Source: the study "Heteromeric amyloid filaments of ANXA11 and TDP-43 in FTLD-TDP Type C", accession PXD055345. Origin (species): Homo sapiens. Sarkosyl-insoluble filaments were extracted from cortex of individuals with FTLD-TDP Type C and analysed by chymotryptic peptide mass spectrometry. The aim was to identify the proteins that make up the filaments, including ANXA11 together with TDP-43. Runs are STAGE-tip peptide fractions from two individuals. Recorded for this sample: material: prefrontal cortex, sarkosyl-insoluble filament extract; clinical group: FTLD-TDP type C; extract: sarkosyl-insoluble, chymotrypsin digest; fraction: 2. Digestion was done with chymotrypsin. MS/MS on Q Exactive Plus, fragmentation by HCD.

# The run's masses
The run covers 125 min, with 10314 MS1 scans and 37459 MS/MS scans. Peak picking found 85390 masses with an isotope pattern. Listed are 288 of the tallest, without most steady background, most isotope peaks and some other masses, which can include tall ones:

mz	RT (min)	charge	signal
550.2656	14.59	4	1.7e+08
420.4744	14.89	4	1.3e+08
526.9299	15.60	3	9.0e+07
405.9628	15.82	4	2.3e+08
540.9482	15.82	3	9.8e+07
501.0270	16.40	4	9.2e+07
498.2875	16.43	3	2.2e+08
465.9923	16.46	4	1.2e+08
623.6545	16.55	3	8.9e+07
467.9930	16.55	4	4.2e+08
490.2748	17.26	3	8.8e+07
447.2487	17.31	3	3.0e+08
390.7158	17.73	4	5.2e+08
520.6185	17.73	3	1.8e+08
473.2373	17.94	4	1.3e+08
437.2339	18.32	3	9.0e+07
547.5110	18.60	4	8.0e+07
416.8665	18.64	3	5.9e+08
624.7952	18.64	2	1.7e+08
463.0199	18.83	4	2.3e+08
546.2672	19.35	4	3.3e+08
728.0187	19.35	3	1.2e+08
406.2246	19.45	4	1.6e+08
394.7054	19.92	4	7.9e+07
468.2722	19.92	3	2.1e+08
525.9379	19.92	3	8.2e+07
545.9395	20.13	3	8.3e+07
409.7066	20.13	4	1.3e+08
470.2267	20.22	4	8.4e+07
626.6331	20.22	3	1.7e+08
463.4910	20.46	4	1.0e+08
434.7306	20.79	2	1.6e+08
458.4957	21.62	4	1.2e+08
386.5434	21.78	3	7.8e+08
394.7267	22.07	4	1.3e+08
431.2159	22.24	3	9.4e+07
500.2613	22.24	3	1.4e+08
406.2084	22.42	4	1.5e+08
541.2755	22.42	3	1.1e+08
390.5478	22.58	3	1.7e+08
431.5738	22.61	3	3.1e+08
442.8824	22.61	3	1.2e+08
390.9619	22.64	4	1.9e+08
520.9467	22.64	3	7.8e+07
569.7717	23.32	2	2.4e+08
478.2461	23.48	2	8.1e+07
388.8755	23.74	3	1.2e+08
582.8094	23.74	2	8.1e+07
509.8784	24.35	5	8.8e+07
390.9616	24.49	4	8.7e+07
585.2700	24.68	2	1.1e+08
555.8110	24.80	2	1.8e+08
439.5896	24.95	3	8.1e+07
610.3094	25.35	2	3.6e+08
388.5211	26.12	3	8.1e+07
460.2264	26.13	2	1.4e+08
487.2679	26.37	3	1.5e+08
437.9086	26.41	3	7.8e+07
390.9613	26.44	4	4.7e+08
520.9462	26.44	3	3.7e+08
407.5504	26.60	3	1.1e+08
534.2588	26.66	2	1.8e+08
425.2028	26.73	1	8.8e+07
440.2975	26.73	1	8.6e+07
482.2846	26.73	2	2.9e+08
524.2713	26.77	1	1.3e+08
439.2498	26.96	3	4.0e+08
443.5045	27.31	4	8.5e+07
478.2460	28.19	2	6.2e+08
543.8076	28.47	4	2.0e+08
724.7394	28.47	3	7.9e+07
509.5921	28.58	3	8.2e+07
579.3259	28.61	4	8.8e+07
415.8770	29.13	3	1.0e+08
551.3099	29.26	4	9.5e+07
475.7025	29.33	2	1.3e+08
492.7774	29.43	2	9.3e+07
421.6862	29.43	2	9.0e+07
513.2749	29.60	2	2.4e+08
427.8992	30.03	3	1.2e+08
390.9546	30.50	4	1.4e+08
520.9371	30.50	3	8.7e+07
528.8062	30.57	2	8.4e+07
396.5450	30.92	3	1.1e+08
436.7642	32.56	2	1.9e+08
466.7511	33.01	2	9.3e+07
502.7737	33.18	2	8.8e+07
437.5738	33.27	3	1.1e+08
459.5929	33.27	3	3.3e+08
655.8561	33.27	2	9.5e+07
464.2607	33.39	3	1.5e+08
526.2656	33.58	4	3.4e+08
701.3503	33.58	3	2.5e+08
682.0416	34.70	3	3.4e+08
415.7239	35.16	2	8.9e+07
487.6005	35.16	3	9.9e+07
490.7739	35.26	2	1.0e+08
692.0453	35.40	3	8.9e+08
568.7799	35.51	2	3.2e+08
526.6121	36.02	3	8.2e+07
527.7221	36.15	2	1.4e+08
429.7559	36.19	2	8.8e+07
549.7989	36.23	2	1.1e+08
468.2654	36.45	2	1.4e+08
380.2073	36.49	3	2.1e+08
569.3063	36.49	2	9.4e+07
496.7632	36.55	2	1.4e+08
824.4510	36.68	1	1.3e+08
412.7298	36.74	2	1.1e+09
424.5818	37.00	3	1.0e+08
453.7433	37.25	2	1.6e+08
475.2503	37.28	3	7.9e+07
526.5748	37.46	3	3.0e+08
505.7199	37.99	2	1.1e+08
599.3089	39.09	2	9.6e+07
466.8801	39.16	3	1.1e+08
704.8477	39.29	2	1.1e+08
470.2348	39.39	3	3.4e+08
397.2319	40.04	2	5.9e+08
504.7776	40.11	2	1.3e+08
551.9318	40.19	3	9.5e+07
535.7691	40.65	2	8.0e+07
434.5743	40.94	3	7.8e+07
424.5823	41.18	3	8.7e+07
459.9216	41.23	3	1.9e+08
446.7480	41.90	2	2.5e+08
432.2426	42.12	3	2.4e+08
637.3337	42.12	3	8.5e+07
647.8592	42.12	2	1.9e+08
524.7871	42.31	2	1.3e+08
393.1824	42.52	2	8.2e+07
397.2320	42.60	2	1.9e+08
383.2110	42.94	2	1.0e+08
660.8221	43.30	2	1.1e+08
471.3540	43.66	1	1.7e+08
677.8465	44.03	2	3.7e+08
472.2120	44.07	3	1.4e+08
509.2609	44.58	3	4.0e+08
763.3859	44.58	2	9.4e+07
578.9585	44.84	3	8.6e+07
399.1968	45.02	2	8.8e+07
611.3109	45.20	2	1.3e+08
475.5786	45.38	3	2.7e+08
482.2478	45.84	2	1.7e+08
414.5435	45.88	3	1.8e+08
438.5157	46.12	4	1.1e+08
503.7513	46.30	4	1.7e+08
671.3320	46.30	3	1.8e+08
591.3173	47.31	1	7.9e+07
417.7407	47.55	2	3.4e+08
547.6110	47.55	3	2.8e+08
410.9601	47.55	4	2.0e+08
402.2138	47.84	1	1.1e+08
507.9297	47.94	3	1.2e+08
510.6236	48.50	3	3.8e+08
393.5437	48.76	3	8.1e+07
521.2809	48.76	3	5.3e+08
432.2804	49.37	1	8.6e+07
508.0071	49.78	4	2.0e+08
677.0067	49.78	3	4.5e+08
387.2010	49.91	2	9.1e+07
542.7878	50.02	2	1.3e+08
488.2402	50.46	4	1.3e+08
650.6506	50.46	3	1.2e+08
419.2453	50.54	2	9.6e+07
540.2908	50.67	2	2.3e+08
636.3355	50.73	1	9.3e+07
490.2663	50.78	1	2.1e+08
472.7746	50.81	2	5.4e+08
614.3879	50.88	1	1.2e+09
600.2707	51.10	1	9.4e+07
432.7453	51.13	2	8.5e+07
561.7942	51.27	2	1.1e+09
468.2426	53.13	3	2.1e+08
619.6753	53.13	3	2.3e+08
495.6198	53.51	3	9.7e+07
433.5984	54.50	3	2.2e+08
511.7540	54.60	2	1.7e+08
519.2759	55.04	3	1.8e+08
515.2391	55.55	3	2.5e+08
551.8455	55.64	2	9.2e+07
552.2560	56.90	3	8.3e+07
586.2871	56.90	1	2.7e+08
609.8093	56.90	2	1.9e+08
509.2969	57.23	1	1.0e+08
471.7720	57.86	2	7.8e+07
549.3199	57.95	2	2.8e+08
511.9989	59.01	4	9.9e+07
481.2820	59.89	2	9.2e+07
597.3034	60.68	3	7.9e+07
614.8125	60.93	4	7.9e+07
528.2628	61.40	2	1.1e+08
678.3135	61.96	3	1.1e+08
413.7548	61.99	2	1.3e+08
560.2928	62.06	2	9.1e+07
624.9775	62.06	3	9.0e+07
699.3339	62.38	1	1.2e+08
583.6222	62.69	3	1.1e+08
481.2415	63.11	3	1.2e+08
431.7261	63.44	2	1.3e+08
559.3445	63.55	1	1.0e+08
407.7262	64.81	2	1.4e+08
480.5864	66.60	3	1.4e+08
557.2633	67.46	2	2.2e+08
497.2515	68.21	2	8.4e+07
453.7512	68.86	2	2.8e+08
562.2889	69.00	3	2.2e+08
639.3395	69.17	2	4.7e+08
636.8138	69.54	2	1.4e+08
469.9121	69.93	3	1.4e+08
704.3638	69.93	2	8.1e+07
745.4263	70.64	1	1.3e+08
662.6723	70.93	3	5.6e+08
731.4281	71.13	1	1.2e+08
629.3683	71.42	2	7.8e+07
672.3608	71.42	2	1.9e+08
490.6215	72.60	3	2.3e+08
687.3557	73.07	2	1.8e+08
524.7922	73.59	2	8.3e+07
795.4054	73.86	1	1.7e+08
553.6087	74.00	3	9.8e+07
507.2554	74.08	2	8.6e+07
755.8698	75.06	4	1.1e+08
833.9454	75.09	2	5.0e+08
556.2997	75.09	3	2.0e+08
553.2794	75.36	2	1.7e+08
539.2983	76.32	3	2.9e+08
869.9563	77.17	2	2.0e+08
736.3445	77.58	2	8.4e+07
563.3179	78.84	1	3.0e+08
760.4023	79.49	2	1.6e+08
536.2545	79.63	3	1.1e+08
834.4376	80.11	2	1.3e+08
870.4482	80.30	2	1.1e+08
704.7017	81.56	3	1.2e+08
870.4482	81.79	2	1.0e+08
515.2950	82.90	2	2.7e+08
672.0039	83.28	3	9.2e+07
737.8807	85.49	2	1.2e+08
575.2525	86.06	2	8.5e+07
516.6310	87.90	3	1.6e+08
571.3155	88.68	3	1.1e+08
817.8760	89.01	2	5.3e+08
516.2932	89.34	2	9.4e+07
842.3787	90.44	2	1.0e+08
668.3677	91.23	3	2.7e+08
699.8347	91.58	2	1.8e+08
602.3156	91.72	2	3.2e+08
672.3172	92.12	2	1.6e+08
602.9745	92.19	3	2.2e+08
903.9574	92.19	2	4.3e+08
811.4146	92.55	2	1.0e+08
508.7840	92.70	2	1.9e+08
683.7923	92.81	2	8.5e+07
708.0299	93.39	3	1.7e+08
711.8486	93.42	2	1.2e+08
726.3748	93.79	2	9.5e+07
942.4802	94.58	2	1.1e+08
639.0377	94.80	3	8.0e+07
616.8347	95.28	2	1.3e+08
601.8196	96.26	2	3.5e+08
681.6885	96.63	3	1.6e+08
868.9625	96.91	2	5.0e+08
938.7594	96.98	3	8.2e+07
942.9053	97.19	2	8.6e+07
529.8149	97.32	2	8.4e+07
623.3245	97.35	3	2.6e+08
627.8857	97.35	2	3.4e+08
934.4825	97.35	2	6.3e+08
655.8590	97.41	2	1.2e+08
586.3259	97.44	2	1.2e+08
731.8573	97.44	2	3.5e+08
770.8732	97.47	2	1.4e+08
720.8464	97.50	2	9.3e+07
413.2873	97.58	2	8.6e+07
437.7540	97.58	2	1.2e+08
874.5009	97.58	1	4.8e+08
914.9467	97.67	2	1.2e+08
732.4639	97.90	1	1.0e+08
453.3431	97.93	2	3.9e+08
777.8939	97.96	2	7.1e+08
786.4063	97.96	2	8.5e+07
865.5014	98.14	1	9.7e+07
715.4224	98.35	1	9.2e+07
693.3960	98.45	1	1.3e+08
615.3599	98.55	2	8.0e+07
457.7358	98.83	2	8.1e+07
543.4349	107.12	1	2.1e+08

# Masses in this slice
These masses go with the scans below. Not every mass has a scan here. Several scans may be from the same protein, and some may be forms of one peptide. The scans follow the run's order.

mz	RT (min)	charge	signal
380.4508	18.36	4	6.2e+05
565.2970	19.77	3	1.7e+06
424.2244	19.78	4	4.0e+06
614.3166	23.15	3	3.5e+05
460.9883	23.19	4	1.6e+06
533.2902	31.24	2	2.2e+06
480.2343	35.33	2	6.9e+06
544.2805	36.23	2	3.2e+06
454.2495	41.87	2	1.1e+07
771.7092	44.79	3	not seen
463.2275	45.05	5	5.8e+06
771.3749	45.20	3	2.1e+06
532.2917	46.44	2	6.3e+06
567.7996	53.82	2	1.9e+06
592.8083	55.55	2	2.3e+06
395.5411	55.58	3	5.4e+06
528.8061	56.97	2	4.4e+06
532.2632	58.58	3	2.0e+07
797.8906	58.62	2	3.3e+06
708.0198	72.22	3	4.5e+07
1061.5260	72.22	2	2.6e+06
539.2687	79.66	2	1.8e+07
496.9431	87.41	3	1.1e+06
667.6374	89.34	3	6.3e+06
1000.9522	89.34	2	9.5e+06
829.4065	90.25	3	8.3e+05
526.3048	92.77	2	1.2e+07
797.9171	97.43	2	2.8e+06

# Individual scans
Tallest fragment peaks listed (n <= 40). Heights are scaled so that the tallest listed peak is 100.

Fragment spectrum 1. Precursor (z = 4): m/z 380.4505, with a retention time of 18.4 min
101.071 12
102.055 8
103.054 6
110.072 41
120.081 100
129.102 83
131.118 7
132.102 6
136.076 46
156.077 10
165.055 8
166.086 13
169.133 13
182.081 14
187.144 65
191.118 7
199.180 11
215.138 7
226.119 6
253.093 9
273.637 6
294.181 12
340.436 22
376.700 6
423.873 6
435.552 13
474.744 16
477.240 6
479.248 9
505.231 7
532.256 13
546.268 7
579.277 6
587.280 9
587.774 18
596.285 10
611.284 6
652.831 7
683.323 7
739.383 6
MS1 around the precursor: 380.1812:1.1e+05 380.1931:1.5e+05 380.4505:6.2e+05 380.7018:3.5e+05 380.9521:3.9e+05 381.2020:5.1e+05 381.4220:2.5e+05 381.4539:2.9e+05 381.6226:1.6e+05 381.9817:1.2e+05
Candidate: TLLQDHKHHDKF (0.99)
What each peak is:
* 120.081 = imm F
* 187.144 = a2
* 110.072 = imm H
* 587.774 = y9-NH3++
* 474.744 = y7++
* 532.256 = y8++
* 435.552 = y10+++
* 166.086 = y1
* 101.071 = imm Q
* 294.181 = y2
* 596.285 = y9++
* 253.093 = internal DH
* 587.280 = y9-H2O++
* 652.831 = y10++
* 546.268 = y4
* 215.138 = b2
* 683.323 = y5
* 273.637 = y4++

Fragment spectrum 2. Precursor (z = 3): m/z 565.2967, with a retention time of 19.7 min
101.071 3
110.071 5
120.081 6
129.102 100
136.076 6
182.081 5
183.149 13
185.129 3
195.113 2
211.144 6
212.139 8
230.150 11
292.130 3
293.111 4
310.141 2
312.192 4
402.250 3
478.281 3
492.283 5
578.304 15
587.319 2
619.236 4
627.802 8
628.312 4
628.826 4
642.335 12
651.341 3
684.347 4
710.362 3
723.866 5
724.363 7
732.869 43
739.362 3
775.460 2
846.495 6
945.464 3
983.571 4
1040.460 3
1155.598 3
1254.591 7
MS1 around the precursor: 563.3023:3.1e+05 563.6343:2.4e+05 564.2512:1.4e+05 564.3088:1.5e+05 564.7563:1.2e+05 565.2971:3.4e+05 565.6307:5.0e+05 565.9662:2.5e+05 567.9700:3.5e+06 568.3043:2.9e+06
Candidate: TKPITIGRHAHGDQY (0.99)
What each peak is:
* 732.869 = y13++
* 230.150 = b2
* 627.802 = y11++
* 212.139 = b2-H2O
* 724.363 = y13-NH3++
* 1254.591 = y11
* 136.076 = imm Y
* 723.866 = y13-H2O++
* 110.071 = imm H
* 182.081 = y1
* 684.347 = y12++
* 619.236 = y5
* 312.192 = internal PIT
* 293.111 = y2-NH3
* 101.071 = imm Q
* 1040.460 = y9
* 292.130 = y2-H2O
* 310.141 = y2

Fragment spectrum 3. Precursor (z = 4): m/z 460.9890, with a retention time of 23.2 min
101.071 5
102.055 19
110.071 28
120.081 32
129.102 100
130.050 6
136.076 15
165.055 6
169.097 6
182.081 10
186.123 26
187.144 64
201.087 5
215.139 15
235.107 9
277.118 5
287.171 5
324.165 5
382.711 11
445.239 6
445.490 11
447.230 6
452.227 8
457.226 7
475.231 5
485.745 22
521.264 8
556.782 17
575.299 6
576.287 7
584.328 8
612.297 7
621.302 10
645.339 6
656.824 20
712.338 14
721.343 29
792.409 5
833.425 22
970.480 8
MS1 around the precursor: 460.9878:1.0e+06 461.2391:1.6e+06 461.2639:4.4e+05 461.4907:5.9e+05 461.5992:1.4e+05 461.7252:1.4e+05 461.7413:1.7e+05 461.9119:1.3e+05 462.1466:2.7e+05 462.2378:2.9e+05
Candidate: GKTIEAEAAHGTVTRHY (0.99)
What each peak is:
* 187.144 = internal TI-CO
* 721.343 = y13++
* 110.071 = imm H
* 186.123 = b2
* 833.425 = y7
* 485.745 = y8++
* 656.824 = y12++
* 102.055 = imm E
* 556.782 = y10++
* 215.139 = internal TI
* 136.076 = imm Y
* 621.302 = y11++
* 182.081 = y1
* 521.264 = y9++
* 970.480 = y8
* 612.297 = y11-H2O++
* 576.287 = y4
* 169.097 = b2-NH3
* 201.087 = internal EA
* 287.171 = b3
* 324.165 = y8+++

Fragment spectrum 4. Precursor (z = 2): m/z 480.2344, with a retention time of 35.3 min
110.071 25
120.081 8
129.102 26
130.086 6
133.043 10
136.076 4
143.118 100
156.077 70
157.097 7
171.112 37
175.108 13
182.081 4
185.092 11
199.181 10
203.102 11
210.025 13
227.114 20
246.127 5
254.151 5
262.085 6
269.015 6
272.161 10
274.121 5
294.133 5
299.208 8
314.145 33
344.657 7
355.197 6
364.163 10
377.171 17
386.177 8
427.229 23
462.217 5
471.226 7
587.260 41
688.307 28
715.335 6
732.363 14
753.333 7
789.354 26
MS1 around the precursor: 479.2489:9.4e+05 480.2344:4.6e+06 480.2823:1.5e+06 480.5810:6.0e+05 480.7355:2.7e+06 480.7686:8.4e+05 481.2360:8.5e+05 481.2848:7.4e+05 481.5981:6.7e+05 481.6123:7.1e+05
Candidate: GLTTC[+57.0215]ISAH (0.99)
What each peak is:
* 143.118 = a2
* 156.077 = y1
* 587.260 = y5
* 171.112 = b2
* 314.145 = y3
* 688.307 = y6
* 789.354 = y7
* 110.071 = imm H
* 427.229 = y4
* 227.114 = y2
* 175.108 = internal TT-CO
* 185.092 = internal TT-H2O
* 203.102 = internal TT
* 272.161 = b3
* 133.043 = imm C(cam)
* 386.177 = y7-H2O++
* 471.226 = precursor-H2O++
* 344.657 = y6++
* 355.197 = b4-H2O
* 262.085 = internal TC[+57.0215]
* 246.127 = internal C[+57.0215]I-CO
* 254.151 = b3-H2O
* 294.133 = y5++
* 274.121 = internal C[+57.0215]I

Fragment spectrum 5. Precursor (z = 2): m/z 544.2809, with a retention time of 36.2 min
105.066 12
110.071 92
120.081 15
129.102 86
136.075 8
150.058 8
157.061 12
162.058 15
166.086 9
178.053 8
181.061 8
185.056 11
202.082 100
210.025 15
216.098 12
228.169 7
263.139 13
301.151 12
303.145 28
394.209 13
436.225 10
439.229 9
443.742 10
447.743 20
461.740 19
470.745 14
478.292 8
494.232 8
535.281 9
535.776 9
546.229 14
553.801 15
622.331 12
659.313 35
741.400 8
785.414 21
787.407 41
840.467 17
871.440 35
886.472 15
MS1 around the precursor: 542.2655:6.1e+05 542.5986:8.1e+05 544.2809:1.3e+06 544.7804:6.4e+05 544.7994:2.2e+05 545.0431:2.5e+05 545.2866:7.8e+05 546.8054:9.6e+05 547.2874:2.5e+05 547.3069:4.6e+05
Candidate: SNVKLNEHF (0.99)
What each peak is:
* 202.082 = b2
* 110.071 = imm H
* 787.407 = y6
* 659.313 = y5
* 303.145 = y2
* 785.414 = b7
* 461.740 = b8++
* 120.081 = imm F
* 886.472 = y7
* 546.229 = y4
* 394.209 = y6++
* 301.151 = b3
* 185.056 = b2-NH3
* 443.742 = y7++
* 166.086 = y1
* 494.232 = internal LNEH
* 228.169 = internal VK

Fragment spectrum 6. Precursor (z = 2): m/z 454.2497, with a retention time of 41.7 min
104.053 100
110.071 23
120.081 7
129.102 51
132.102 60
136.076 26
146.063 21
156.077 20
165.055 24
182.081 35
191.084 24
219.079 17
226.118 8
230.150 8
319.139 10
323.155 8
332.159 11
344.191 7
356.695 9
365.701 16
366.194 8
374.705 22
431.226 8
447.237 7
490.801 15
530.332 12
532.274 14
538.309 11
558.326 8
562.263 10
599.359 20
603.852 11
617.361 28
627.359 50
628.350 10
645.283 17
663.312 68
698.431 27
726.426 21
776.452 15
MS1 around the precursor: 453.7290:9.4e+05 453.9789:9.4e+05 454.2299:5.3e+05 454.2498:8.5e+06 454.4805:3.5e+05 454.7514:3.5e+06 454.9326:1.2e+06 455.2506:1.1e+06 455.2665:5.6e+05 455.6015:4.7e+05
Candidate: MSTKNTIL (0.90)
What each peak is:
* 104.053 = imm M
* 663.312 = b6
* 132.102 = y1
* 191.084 = a2
* 219.079 = b2
* 776.452 = y7
* 332.159 = b6++
* 562.263 = b5
* 323.155 = b6-H2O++
* 431.226 = internal STKN
* 344.191 = internal TKN

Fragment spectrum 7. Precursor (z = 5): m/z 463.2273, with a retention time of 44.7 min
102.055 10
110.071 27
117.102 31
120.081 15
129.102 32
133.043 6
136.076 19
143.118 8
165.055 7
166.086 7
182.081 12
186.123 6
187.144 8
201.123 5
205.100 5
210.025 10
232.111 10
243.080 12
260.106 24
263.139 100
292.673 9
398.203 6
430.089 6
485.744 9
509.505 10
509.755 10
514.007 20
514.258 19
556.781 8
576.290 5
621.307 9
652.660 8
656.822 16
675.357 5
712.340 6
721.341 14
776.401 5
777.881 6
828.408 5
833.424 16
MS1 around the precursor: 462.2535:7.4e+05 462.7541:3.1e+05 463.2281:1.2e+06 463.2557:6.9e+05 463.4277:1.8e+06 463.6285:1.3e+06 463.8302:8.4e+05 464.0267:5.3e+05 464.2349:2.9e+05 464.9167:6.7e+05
Compared with scan 3, this peptide measures about 471.17 Da heavier. Recurring here: that scan's y1, y4, y7, y8++, y10++, y11++, y12++ and y13++.
Candidate: VC[+57.0215]PDGKTIEAEAAHGTVTRHY (0.99)
What each peak is:
* 110.071 = imm H
* 260.106 = b2
* 136.076 = imm Y
* 656.822 = y12++
* 833.424 = y7
* 721.341 = y13++
* 182.081 = y1
* 232.111 = a2
* 102.055 = imm E
* 485.744 = y8++
* 621.307 = y11++
* 652.660 = y18+++
* 556.781 = y10++
* 712.340 = y13-H2O++
* 398.203 = internal PDGK
* 777.881 = y14++
* 133.043 = imm C(cam)
* 576.290 = y4
* 828.408 = y15++
* 675.357 = y5
* 776.401 = y6

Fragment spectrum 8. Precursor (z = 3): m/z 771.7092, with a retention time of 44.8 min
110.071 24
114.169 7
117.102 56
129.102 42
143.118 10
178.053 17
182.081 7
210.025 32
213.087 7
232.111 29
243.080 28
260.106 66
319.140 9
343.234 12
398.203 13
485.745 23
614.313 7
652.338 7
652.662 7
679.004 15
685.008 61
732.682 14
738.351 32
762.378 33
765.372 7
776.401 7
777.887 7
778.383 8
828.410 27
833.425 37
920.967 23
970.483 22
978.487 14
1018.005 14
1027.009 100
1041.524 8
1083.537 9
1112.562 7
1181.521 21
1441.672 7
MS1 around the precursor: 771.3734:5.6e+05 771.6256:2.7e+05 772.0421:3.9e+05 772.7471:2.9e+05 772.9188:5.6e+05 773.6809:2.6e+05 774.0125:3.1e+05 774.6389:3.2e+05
Candidate: VC[+57.0215]PDGKTIEAEAAHGTVTRHY with an M+1 precursor (0.99)
What each peak is:
* 1027.009 = y19++
* 260.106 = b2
* 685.008 = y19+++
* 833.425 = y7
* 738.351 = y20+++
* 232.111 = a2
* 828.410 = y15++
* 110.071 = imm H
* 920.967 = y17++
* 485.745 = y8++
* 970.483 = y8
* 1018.005 = y19-H2O++
* 978.487 = y18++
* 398.203 = internal PDGK
* 343.234 = internal KTI
* 319.140 = y2
* 778.383 = y14++ 13C
* 1041.524 = y9
* 1441.672 = y13
* 1112.562 = y10
* 765.372 = precursor-H2O+++
* 776.401 = y6
* 182.081 = y1
* 213.087 = internal PD
* 777.887 = y14++

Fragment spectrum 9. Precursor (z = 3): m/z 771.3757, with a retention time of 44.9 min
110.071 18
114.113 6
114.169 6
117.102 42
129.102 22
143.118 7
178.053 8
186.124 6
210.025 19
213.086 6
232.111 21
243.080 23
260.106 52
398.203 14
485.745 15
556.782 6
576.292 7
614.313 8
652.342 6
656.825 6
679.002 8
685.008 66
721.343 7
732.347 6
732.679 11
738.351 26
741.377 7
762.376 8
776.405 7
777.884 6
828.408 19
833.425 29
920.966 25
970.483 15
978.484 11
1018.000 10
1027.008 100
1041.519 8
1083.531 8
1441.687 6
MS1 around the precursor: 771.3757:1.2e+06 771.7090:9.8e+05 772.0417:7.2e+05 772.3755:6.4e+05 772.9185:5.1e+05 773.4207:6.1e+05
Same neutral mass as scan 7, at another charge and at about the same time. Shared peaks include scan 7's y6, y7, y8++, y10++, y12++, y13++, y14++ and y15++.
Candidate: VC[+57.0215]PDGKTIEAEAAHGTVTRHY (0.99)
What each peak is:
* 1027.008 = y19++
* 685.008 = y19+++
* 260.106 = b2
* 833.425 = y7
* 738.351 = y20+++
* 920.966 = y17++
* 232.111 = a2
* 828.408 = y15++
* 110.071 = imm H
* 970.483 = y8
* 485.745 = y8++
* 398.203 = internal PDGK
* 978.484 = y18++
* 1018.000 = y19-H2O++
* 1041.519 = y9
* 721.343 = y13++
* 576.292 = y4
* 776.405 = y6
* 777.884 = y14++
* 556.782 = y10++
* 186.124 = internal GK
* 1441.687 = y13
* 213.086 = internal PD
* 656.825 = y12++

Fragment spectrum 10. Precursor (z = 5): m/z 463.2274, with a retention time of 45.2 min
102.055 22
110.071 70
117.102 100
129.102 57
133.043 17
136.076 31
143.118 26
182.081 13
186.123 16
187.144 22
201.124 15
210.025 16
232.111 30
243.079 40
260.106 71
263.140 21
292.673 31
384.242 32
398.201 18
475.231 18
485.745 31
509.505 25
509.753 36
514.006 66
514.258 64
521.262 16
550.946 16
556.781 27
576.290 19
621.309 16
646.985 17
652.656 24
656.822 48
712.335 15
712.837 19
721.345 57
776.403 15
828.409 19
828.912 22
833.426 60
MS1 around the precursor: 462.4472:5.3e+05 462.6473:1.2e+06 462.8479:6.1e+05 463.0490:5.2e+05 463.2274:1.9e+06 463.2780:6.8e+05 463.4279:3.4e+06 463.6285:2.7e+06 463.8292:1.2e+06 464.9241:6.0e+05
The same precursor as scan 7. Recurring here: scan 7's y7, y8++, y10++, y11++, y12++, y13++, y15++ and y18+++.
Candidate: VC[+57.0215]PDGKTIEAEAAHGTVTRHY (0.99)
What each peak is:
* 260.106 = b2
* 110.071 = imm H
* 833.426 = y7
* 721.345 = y13++
* 656.822 = y12++
* 485.745 = y8++
* 136.076 = imm Y
* 232.111 = a2
* 556.781 = y10++
* 652.656 = y18+++
* 828.912 = y15++ 13C
* 102.055 = imm E
* 576.290 = y4
* 828.409 = y15++
* 712.837 = y13-H2O++ 13C
* 398.201 = internal PDGK
* 133.043 = imm C(cam)
* 186.123 = internal GK
* 621.309 = y11++
* 521.262 = y9++
* 776.403 = y6
* 712.335 = y13-H2O++
* 201.124 = internal TV
* 182.081 = y1

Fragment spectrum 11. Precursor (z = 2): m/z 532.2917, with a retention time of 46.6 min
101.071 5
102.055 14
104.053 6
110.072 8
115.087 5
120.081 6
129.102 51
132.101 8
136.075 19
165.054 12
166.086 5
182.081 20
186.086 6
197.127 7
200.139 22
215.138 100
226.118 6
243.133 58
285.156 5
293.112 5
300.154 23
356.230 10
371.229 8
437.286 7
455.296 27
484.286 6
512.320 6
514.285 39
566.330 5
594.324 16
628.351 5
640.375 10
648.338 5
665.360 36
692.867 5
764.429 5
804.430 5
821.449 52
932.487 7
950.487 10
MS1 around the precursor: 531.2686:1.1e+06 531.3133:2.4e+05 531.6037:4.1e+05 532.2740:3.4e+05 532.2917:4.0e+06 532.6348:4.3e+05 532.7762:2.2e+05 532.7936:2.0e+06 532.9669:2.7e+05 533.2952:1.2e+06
Candidate: LEGVAKVGQY (0.99)
What each peak is:
* 215.138 = a2
* 243.133 = b2
* 821.449 = y8
* 665.360 = y6
* 300.154 = b3
* 200.139 = internal AK
* 182.081 = y1
* 136.075 = imm Y
* 594.324 = y5
* 102.055 = imm E
* 950.487 = y9
* 356.230 = internal GVAK
* 932.487 = y9-H2O
* 186.086 = internal GQ
* 285.156 = internal VGQ
* 804.430 = y8-NH3
* 764.429 = y7
* 101.071 = imm Q
* 293.112 = y2-NH3
* 648.338 = y6-NH3

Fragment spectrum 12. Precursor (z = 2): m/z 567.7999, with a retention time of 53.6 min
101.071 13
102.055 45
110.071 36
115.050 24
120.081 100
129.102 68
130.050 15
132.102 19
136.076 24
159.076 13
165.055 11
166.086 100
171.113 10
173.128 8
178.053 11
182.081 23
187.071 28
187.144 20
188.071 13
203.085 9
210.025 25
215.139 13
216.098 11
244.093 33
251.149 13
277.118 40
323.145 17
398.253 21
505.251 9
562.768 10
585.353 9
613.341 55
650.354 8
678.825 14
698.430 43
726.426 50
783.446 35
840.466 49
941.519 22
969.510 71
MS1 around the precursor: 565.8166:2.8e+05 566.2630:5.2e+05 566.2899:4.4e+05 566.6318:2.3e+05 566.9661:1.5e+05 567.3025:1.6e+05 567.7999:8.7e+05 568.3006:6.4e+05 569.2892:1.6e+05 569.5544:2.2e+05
Candidate: RIQSQIGGEF (0.95)
What each peak is:
* 166.086 = y1
* 120.081 = imm F
* 969.510 = b9
* 613.341 = b5
* 726.426 = b6
* 840.466 = b8
* 102.055 = imm E
* 698.430 = a6
* 277.118 = y2-H2O
* 783.446 = b7
* 244.093 = internal GGE
* 187.071 = internal GE
* 115.050 = internal GG
* 941.519 = a9
* 398.253 = b3
* 101.071 = imm Q
* 159.076 = internal GE-CO
* 216.098 = internal QS
* 171.113 = internal IG

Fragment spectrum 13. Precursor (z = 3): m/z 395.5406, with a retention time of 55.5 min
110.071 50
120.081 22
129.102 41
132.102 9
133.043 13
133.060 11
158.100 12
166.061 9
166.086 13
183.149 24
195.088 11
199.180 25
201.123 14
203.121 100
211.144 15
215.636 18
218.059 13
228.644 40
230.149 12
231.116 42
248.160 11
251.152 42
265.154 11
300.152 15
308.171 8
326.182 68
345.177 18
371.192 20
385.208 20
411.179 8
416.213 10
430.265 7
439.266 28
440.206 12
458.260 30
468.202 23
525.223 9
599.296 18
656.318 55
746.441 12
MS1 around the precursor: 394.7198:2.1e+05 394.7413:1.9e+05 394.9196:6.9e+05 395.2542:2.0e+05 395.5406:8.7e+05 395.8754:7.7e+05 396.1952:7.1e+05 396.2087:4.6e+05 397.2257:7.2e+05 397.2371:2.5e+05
Candidate: TKDLAGC[+57.0215]IHGL (0.99)
What each peak is:
* 326.182 = y3
* 656.318 = y6
* 110.071 = imm H
* 458.260 = b4
* 439.266 = y4
* 468.202 = internal GC[+57.0215]IH
* 345.177 = b3
* 599.296 = y5
* 300.152 = y5++
* 133.043 = imm C(cam)
* 230.149 = b2
* 265.154 = b5++
* 132.102 = y1
* 411.179 = internal C[+57.0215]IH
* 308.171 = y3-H2O
* 430.265 = a4

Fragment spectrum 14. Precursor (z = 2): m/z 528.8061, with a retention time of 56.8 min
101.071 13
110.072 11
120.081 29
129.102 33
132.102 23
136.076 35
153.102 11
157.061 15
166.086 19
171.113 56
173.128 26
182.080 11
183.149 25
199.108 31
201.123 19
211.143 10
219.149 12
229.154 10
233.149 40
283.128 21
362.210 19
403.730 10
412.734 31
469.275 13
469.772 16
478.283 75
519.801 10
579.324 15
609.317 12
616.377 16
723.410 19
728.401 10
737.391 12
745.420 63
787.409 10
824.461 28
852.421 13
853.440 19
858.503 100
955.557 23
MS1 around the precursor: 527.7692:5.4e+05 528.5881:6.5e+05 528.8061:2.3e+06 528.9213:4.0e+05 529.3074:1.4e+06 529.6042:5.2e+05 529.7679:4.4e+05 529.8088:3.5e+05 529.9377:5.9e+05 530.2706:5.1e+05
Candidate: TPLERVQTL (0.99)
What each peak is:
* 858.503 = y7
* 478.283 = y8++
* 745.420 = y6
* 171.113 = a2
* 233.149 = y2
* 199.108 = b2
* 412.734 = b7++
* 824.461 = b7
* 183.149 = internal PL-CO
* 132.102 = y1
* 955.557 = y8
* 723.410 = internal PLERVQ
* 616.377 = y5
* 469.772 = y8-NH3++
* 579.324 = b5-H2O
* 101.071 = imm Q
* 469.275 = y8-H2O++
* 519.801 = precursor-H2O++
* 211.143 = internal PL
* 403.730 = b7-H2O++
* 728.401 = y6-NH3

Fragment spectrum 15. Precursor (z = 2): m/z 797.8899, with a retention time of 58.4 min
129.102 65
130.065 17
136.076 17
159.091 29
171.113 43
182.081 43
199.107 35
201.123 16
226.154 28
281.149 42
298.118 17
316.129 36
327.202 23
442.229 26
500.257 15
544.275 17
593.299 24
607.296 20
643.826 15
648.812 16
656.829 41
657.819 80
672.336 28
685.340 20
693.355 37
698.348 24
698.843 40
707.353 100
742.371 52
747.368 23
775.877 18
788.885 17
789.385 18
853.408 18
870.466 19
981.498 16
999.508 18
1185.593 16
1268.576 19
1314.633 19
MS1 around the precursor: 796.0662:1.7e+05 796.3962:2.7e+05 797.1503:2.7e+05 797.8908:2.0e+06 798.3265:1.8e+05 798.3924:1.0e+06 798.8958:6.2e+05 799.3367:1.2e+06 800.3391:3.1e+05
Candidate: TPKDGSGVKEWEVY (0.99)
What each peak is:
* 707.353 = b13++
* 657.819 = b12++
* 742.371 = b8
* 171.113 = a2
* 182.081 = y1
* 281.149 = y2
* 698.843 = y12++
* 316.129 = internal EW
* 199.107 = b2
* 159.091 = imm W
* 226.154 = internal PK
* 442.229 = b4
* 698.348 = b13-H2O++
* 593.299 = b11++
* 327.202 = b3
* 747.368 = y13++
* 870.466 = b9
* 1268.576 = y11
* 1314.633 = b12
* 999.508 = b10
* 789.385 = precursor-H2O++ 13C
* 853.408 = y6
* 136.076 = imm Y
* 788.885 = precursor-H2O++
* 298.118 = internal EW-H2O
* 1185.593 = b11
* 648.812 = b12-H2O++
* 981.498 = b10-H2O
* 500.257 = b10++

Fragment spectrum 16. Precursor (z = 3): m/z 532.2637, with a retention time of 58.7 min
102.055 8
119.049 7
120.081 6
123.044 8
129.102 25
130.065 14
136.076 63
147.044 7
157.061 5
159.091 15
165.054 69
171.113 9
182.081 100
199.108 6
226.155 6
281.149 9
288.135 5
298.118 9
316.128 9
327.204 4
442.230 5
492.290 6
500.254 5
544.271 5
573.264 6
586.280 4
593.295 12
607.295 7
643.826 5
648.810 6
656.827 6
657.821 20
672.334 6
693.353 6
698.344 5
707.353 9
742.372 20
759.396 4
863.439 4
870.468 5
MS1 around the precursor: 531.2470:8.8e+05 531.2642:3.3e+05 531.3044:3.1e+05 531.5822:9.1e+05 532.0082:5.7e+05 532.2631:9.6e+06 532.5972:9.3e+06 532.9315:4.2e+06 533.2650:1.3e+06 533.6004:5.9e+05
The same neutral mass as scan 15, at another charge and at about the same time. The peaks in common include scan 15's b8, b9, b10++, b11++, b12++, b13++, y1 and y2.
Candidate: TPKDGSGVKEWEVY (0.99)
What each peak is:
* 182.081 = y1
* 136.076 = imm Y
* 742.372 = b8
* 657.821 = b12++
* 159.091 = imm W
* 593.295 = b11++
* 707.353 = b13++
* 281.149 = y2
* 171.113 = a2
* 316.128 = internal EW
* 298.118 = internal EW-H2O
* 102.055 = imm E
* 226.155 = internal PK
* 648.810 = b12-H2O++
* 199.108 = b2
* 573.264 = internal KEWE
* 870.468 = b9
* 698.344 = b13-H2O++
* 442.230 = b4
* 500.254 = b10++
* 288.135 = internal EW-CO
* 327.204 = b3
* 586.280 = b6

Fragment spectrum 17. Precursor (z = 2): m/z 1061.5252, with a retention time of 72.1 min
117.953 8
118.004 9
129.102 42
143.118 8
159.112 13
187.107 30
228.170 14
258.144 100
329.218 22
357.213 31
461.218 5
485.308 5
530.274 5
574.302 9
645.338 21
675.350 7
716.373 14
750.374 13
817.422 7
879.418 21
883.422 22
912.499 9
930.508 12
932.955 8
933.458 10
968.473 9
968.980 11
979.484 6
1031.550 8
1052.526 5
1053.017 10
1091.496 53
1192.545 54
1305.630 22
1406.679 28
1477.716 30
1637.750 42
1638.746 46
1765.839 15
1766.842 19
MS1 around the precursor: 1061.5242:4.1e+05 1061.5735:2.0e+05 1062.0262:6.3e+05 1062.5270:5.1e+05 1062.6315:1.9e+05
Candidate: SVAVKC[+57.0215]ATITPDEARVEEF (0.99)
What each peak is:
* 258.144 = b3
* 1192.545 = y10
* 1091.496 = y9
* 1638.746 = y14 13C
* 1637.750 = y14
* 357.213 = b4
* 187.107 = b2
* 1477.716 = y13
* 1406.679 = y12
* 329.218 = a4
* 883.422 = y15++
* 1305.630 = y11
* 645.338 = b6
* 879.418 = y7
* 1766.842 = y15 13C
* 1765.839 = y15
* 716.373 = b7
* 228.170 = internal VK
* 159.112 = a2
* 750.374 = y6
* 930.508 = b9
* 968.980 = y17++ 13C
* 1053.017 = precursor-NH3++
* 933.458 = y16++ 13C
* 968.473 = y17++
* 912.499 = b9-H2O
* 1031.550 = b10
* 932.955 = y16++
* 817.422 = b8
* 461.218 = internal KC[+57.0215]AT
* 485.308 = b5
* 1052.526 = precursor-H2O++

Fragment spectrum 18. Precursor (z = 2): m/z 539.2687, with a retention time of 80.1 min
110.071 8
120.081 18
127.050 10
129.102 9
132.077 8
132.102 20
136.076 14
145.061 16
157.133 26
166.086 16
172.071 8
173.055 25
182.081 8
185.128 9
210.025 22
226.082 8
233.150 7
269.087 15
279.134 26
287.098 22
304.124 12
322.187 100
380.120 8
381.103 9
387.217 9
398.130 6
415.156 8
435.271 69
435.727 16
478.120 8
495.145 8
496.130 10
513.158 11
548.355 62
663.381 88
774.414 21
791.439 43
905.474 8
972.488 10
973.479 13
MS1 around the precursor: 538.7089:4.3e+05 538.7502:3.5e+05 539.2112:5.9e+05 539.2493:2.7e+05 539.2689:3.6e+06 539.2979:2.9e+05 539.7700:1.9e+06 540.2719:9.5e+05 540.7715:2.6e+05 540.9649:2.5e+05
Candidate: DGNQDLIRF (0.99)
What each peak is:
* 322.187 = y2
* 663.381 = y5
* 435.271 = y3
* 548.355 = y4
* 791.439 = y6
* 173.055 = b2
* 287.098 = b3
* 774.414 = y6-NH3
* 120.081 = imm F
* 145.061 = a2
* 166.086 = y1
* 269.087 = b3-H2O
* 513.158 = b5-NH3
* 387.217 = y6-H2O++
* 172.071 = internal GN
* 905.474 = y7
* 415.156 = b4
* 398.130 = b4-NH3

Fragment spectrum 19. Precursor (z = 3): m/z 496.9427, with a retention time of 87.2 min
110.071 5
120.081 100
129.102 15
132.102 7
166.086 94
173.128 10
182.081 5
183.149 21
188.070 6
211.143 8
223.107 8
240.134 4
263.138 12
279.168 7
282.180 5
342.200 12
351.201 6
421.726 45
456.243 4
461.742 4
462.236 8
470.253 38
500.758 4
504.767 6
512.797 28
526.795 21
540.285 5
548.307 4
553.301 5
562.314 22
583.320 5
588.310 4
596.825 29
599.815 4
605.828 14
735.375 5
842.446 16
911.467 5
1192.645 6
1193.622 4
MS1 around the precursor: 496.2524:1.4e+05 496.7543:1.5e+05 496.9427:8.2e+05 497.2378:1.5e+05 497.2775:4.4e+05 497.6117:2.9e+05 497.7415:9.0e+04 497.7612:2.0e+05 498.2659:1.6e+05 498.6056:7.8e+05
Candidate: KGRPTSTNPIASIF (0.90)
What each peak is:
* 120.081 = imm F
* 166.086 = y1
* 421.726 = b8++
* 470.253 = b9++
* 596.825 = b12-H2O++
* 562.314 = b11++
* 526.795 = b10++
* 183.149 = internal PI-CO
* 842.446 = b8
* 605.828 = b12++
* 211.143 = internal PI
* 279.168 = y2
* 1192.645 = b12-H2O
* 282.180 = internal PIA
* 1193.622 = b12-NH3
* 461.742 = b9-NH3++

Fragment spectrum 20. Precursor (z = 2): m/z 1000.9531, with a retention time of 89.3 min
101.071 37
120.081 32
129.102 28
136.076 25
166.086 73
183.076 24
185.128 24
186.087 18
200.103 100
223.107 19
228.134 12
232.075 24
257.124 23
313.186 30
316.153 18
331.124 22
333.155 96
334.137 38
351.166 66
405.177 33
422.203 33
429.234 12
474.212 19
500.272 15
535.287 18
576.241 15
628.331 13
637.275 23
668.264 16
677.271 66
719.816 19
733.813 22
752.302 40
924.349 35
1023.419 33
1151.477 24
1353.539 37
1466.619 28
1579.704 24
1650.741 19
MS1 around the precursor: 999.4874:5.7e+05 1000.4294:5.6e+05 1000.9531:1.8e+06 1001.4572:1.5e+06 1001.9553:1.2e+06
Candidate: AC[+57.0215]KNYDGDVQSDILAQGF (0.99)
What each peak is:
* 200.103 = internal AQ
* 333.155 = y3-H2O
* 166.086 = y1
* 351.166 = y3
* 677.271 = b12++
* 752.302 = b6
* 334.137 = y3-NH3
* 1353.539 = b12
* 101.071 = imm Q
* 924.349 = b8
* 1023.419 = b9
* 405.177 = y4-NH3
* 422.203 = y4
* 120.081 = imm F
* 313.186 = internal LAQ
* 1466.619 = b13
* 136.076 = imm Y
* 1151.477 = b10
* 185.128 = internal LA
* 232.075 = b2
* 1579.704 = b14
* 257.124 = internal AQG
* 637.275 = b5
* 331.124 = internal QSD
* 733.813 = b13++
* 1650.741 = b15
* 474.212 = b4
* 223.107 = y2
* 535.287 = y5
* 186.087 = internal QG
* 668.264 = b12-H2O++
* 576.241 = b10++
* 429.234 = internal SDIL
* 228.134 = internal VQ

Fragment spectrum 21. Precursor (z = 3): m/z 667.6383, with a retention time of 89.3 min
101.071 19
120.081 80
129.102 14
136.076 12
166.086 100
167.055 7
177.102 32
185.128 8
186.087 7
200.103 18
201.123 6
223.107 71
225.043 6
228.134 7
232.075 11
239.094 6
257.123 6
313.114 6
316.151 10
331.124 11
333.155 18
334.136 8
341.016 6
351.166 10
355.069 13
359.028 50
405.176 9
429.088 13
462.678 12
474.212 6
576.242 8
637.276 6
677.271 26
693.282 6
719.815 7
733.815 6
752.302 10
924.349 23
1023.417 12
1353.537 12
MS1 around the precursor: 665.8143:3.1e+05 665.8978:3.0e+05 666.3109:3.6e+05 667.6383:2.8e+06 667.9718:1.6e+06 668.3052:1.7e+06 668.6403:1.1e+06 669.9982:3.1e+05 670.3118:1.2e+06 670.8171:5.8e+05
Same neutral mass as scan 20, at another charge and at about the same time. Shared peaks include scan 20's b9, b10++, b12, b12++, b13++, y1, y2 and y3.
Candidate: AC[+57.0215]KNYDGDVQSDILAQGF (0.99)
What each peak is:
* 166.086 = y1
* 120.081 = imm F
* 223.107 = y2
* 677.271 = b12++
* 924.349 = b8
* 101.071 = imm Q
* 200.103 = internal AQ
* 333.155 = y3-H2O
* 1023.417 = b9
* 462.678 = b8++
* 1353.537 = b12
* 136.076 = imm Y
* 331.124 = internal QSD
* 232.075 = b2
* 351.166 = y3
* 752.302 = b6
* 316.151 = internal SDI
* 405.176 = y4-NH3
* 185.128 = internal LA
* 576.242 = b10++
* 334.136 = y3-NH3
* 228.134 = internal VQ
* 186.087 = internal QG
* 637.276 = b5
* 474.212 = b4
* 733.815 = b13++
* 313.114 = internal QSD-H2O
* 257.123 = internal AQG

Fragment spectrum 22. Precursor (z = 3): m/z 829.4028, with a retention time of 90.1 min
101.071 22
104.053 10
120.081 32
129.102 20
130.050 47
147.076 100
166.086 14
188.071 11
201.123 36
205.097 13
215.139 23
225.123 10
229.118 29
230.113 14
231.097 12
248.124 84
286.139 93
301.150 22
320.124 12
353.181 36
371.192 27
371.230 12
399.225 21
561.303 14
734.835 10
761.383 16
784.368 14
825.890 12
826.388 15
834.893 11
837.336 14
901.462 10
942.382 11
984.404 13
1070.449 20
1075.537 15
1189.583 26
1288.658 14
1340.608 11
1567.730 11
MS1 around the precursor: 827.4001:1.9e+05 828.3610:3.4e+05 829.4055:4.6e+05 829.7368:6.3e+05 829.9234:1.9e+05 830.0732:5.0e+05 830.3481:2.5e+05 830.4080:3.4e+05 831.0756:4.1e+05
Candidate: DLGLPNRDQTDDQVTIDSALATQ (0.90)
What each peak is:
* 147.076 = y1
* 286.139 = b3
* 248.124 = y2
* 130.050 = y1-NH3
* 201.123 = a2
* 229.118 = b2
* 215.139 = internal TI
* 301.150 = y3-H2O
* 101.071 = imm Q
* 399.225 = b4
* 826.388 = b15-NH3++
* 230.113 = y2-H2O
* 784.368 = b14++
* 825.890 = b15-H2O++
* 371.230 = a4
* 231.097 = y2-NH3
* 834.893 = b15++
* 1567.730 = b14
* 1340.608 = b12
* 901.462 = y9-H2O
* 734.835 = b13++

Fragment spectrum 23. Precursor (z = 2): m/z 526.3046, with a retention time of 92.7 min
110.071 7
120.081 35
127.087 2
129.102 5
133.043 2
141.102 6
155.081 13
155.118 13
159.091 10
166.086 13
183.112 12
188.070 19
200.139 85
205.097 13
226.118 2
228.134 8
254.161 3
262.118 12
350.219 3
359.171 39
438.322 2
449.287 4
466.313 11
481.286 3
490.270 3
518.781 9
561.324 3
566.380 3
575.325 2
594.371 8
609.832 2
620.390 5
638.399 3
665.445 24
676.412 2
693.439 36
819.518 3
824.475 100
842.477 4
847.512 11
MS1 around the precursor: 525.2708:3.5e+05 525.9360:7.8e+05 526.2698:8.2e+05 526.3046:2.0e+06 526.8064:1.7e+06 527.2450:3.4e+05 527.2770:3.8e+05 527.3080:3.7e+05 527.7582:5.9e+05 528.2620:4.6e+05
Candidate: NIPRLVPGW (0.99)
What each peak is:
* 824.475 = y7
* 200.139 = a2
* 359.171 = y3
* 693.439 = b6
* 665.445 = a6
* 205.097 = y1
* 155.081 = internal PG
* 262.118 = y2
* 466.313 = internal PRLV
* 847.512 = b8
* 159.091 = imm W
* 228.134 = b2
* 594.371 = b5
* 620.390 = internal PRLVPG
* 481.286 = b4
* 566.380 = a5
* 819.518 = a8
* 254.161 = internal PR
* 676.412 = b6-NH3
* 127.087 = internal PG-CO

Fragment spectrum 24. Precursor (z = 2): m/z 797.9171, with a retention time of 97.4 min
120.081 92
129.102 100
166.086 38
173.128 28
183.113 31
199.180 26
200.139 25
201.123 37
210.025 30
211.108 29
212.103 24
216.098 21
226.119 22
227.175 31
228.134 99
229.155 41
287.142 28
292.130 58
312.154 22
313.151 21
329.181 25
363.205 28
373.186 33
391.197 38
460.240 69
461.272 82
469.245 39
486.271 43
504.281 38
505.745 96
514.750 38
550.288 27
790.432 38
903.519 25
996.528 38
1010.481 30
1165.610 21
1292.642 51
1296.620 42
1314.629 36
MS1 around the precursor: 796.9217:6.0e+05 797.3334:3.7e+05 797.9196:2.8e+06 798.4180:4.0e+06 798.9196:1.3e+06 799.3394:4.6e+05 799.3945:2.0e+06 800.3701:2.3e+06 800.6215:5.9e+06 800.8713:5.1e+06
Candidate: LNTTDFLDTIKSNL (0.90)
What each peak is:
* 228.134 = b2
* 120.081 = imm F
* 461.272 = y4
* 790.432 = y7
* 211.108 = b2-NH3
* 329.181 = b3
* 903.519 = y8
* 200.139 = a2
* 312.154 = b3-NH3
* 1165.610 = y10

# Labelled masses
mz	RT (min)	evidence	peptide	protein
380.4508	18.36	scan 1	TLLQDHKHHDKF	SLC25A51
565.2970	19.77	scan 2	TKPITIGRHAHGDQY	IDH2
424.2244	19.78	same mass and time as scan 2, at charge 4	TKPITIGRHAHGDQY	IDH2
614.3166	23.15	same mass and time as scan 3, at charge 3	GKTIEAEAAHGTVTRHY	IDH2
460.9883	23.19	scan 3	GKTIEAEAAHGTVTRHY	IDH2
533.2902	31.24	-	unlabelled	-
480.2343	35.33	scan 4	GLTTC[+57.0215]ISAH	NDUFA11
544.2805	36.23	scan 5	SNVKLNEHF	IDH2
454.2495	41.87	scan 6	MSTKNTIL	IDH2
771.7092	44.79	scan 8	VC[+57.0215]PDGKTIEAEAAHGTVTRHY with an M+1 precursor	IDH2
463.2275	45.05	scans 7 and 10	VC[+57.0215]PDGKTIEAEAAHGTVTRHY	IDH2
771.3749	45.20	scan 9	VC[+57.0215]PDGKTIEAEAAHGTVTRHY	IDH2
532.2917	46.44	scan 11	LEGVAKVGQY	NDUFA11
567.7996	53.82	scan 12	RIQSQIGGEF	SLC25A51 (or a close relative)
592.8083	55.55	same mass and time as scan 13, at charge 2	TKDLAGC[+57.0215]IHGL	IDH2
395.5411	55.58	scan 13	TKDLAGC[+57.0215]IHGL	IDH2
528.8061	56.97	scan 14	TPLERVQTL	SLC25A51 (or a close relative)
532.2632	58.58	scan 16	TPKDGSGVKEWEVY	IDH2
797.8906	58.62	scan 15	TPKDGSGVKEWEVY	IDH2
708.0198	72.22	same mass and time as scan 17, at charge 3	SVAVKC[+57.0215]ATITPDEARVEEF	IDH2
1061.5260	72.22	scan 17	SVAVKC[+57.0215]ATITPDEARVEEF	IDH2
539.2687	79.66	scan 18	DGNQDLIRF	IDH2
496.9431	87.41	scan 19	KGRPTSTNPIASIF	IDH2
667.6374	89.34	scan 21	AC[+57.0215]KNYDGDVQSDILAQGF	IDH2
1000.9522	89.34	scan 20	AC[+57.0215]KNYDGDVQSDILAQGF	IDH2
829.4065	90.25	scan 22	DLGLPNRDQTDDQVTIDSALATQ	IDH2
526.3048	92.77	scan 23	NIPRLVPGW	IDH2
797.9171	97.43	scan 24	LNTTDFLDTIKSNL	IDH2

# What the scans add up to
- Scans 1, 12 and 14: 3 peptides of Mitochondrial nicotinamide adenine dinucleotide transporter SLC25A51 (SLC25A51, Q9H1U9). These scans cover residues 136-154 and 238-247 of its 297 residues. 2 of the peptides could also come from a close relative.
- Scans 2, 3, 5, 6, 7, 8, 9, 10, 13, 15, 16, 17, 18, 19, 20, 21, 22, 23 and 24: 14 peptides of Isocitrate dehydrogenase [NADP], mitochondrial (IDH2, P48735). These scans cover residues 83-105, 108-126, 156-179, 197-210, 248-255, 307-324, 335-355, 360-373, 386-394 and 412-445 of its 452 residues.
- Scans 4 and 11: 2 peptides of NADH dehydrogenase [ubiquinone] 1 alpha subcomplex subunit 11 (NDUFA11, Q86Y39). These scans cover residues 50-59 and 71-79 of its 141 residues.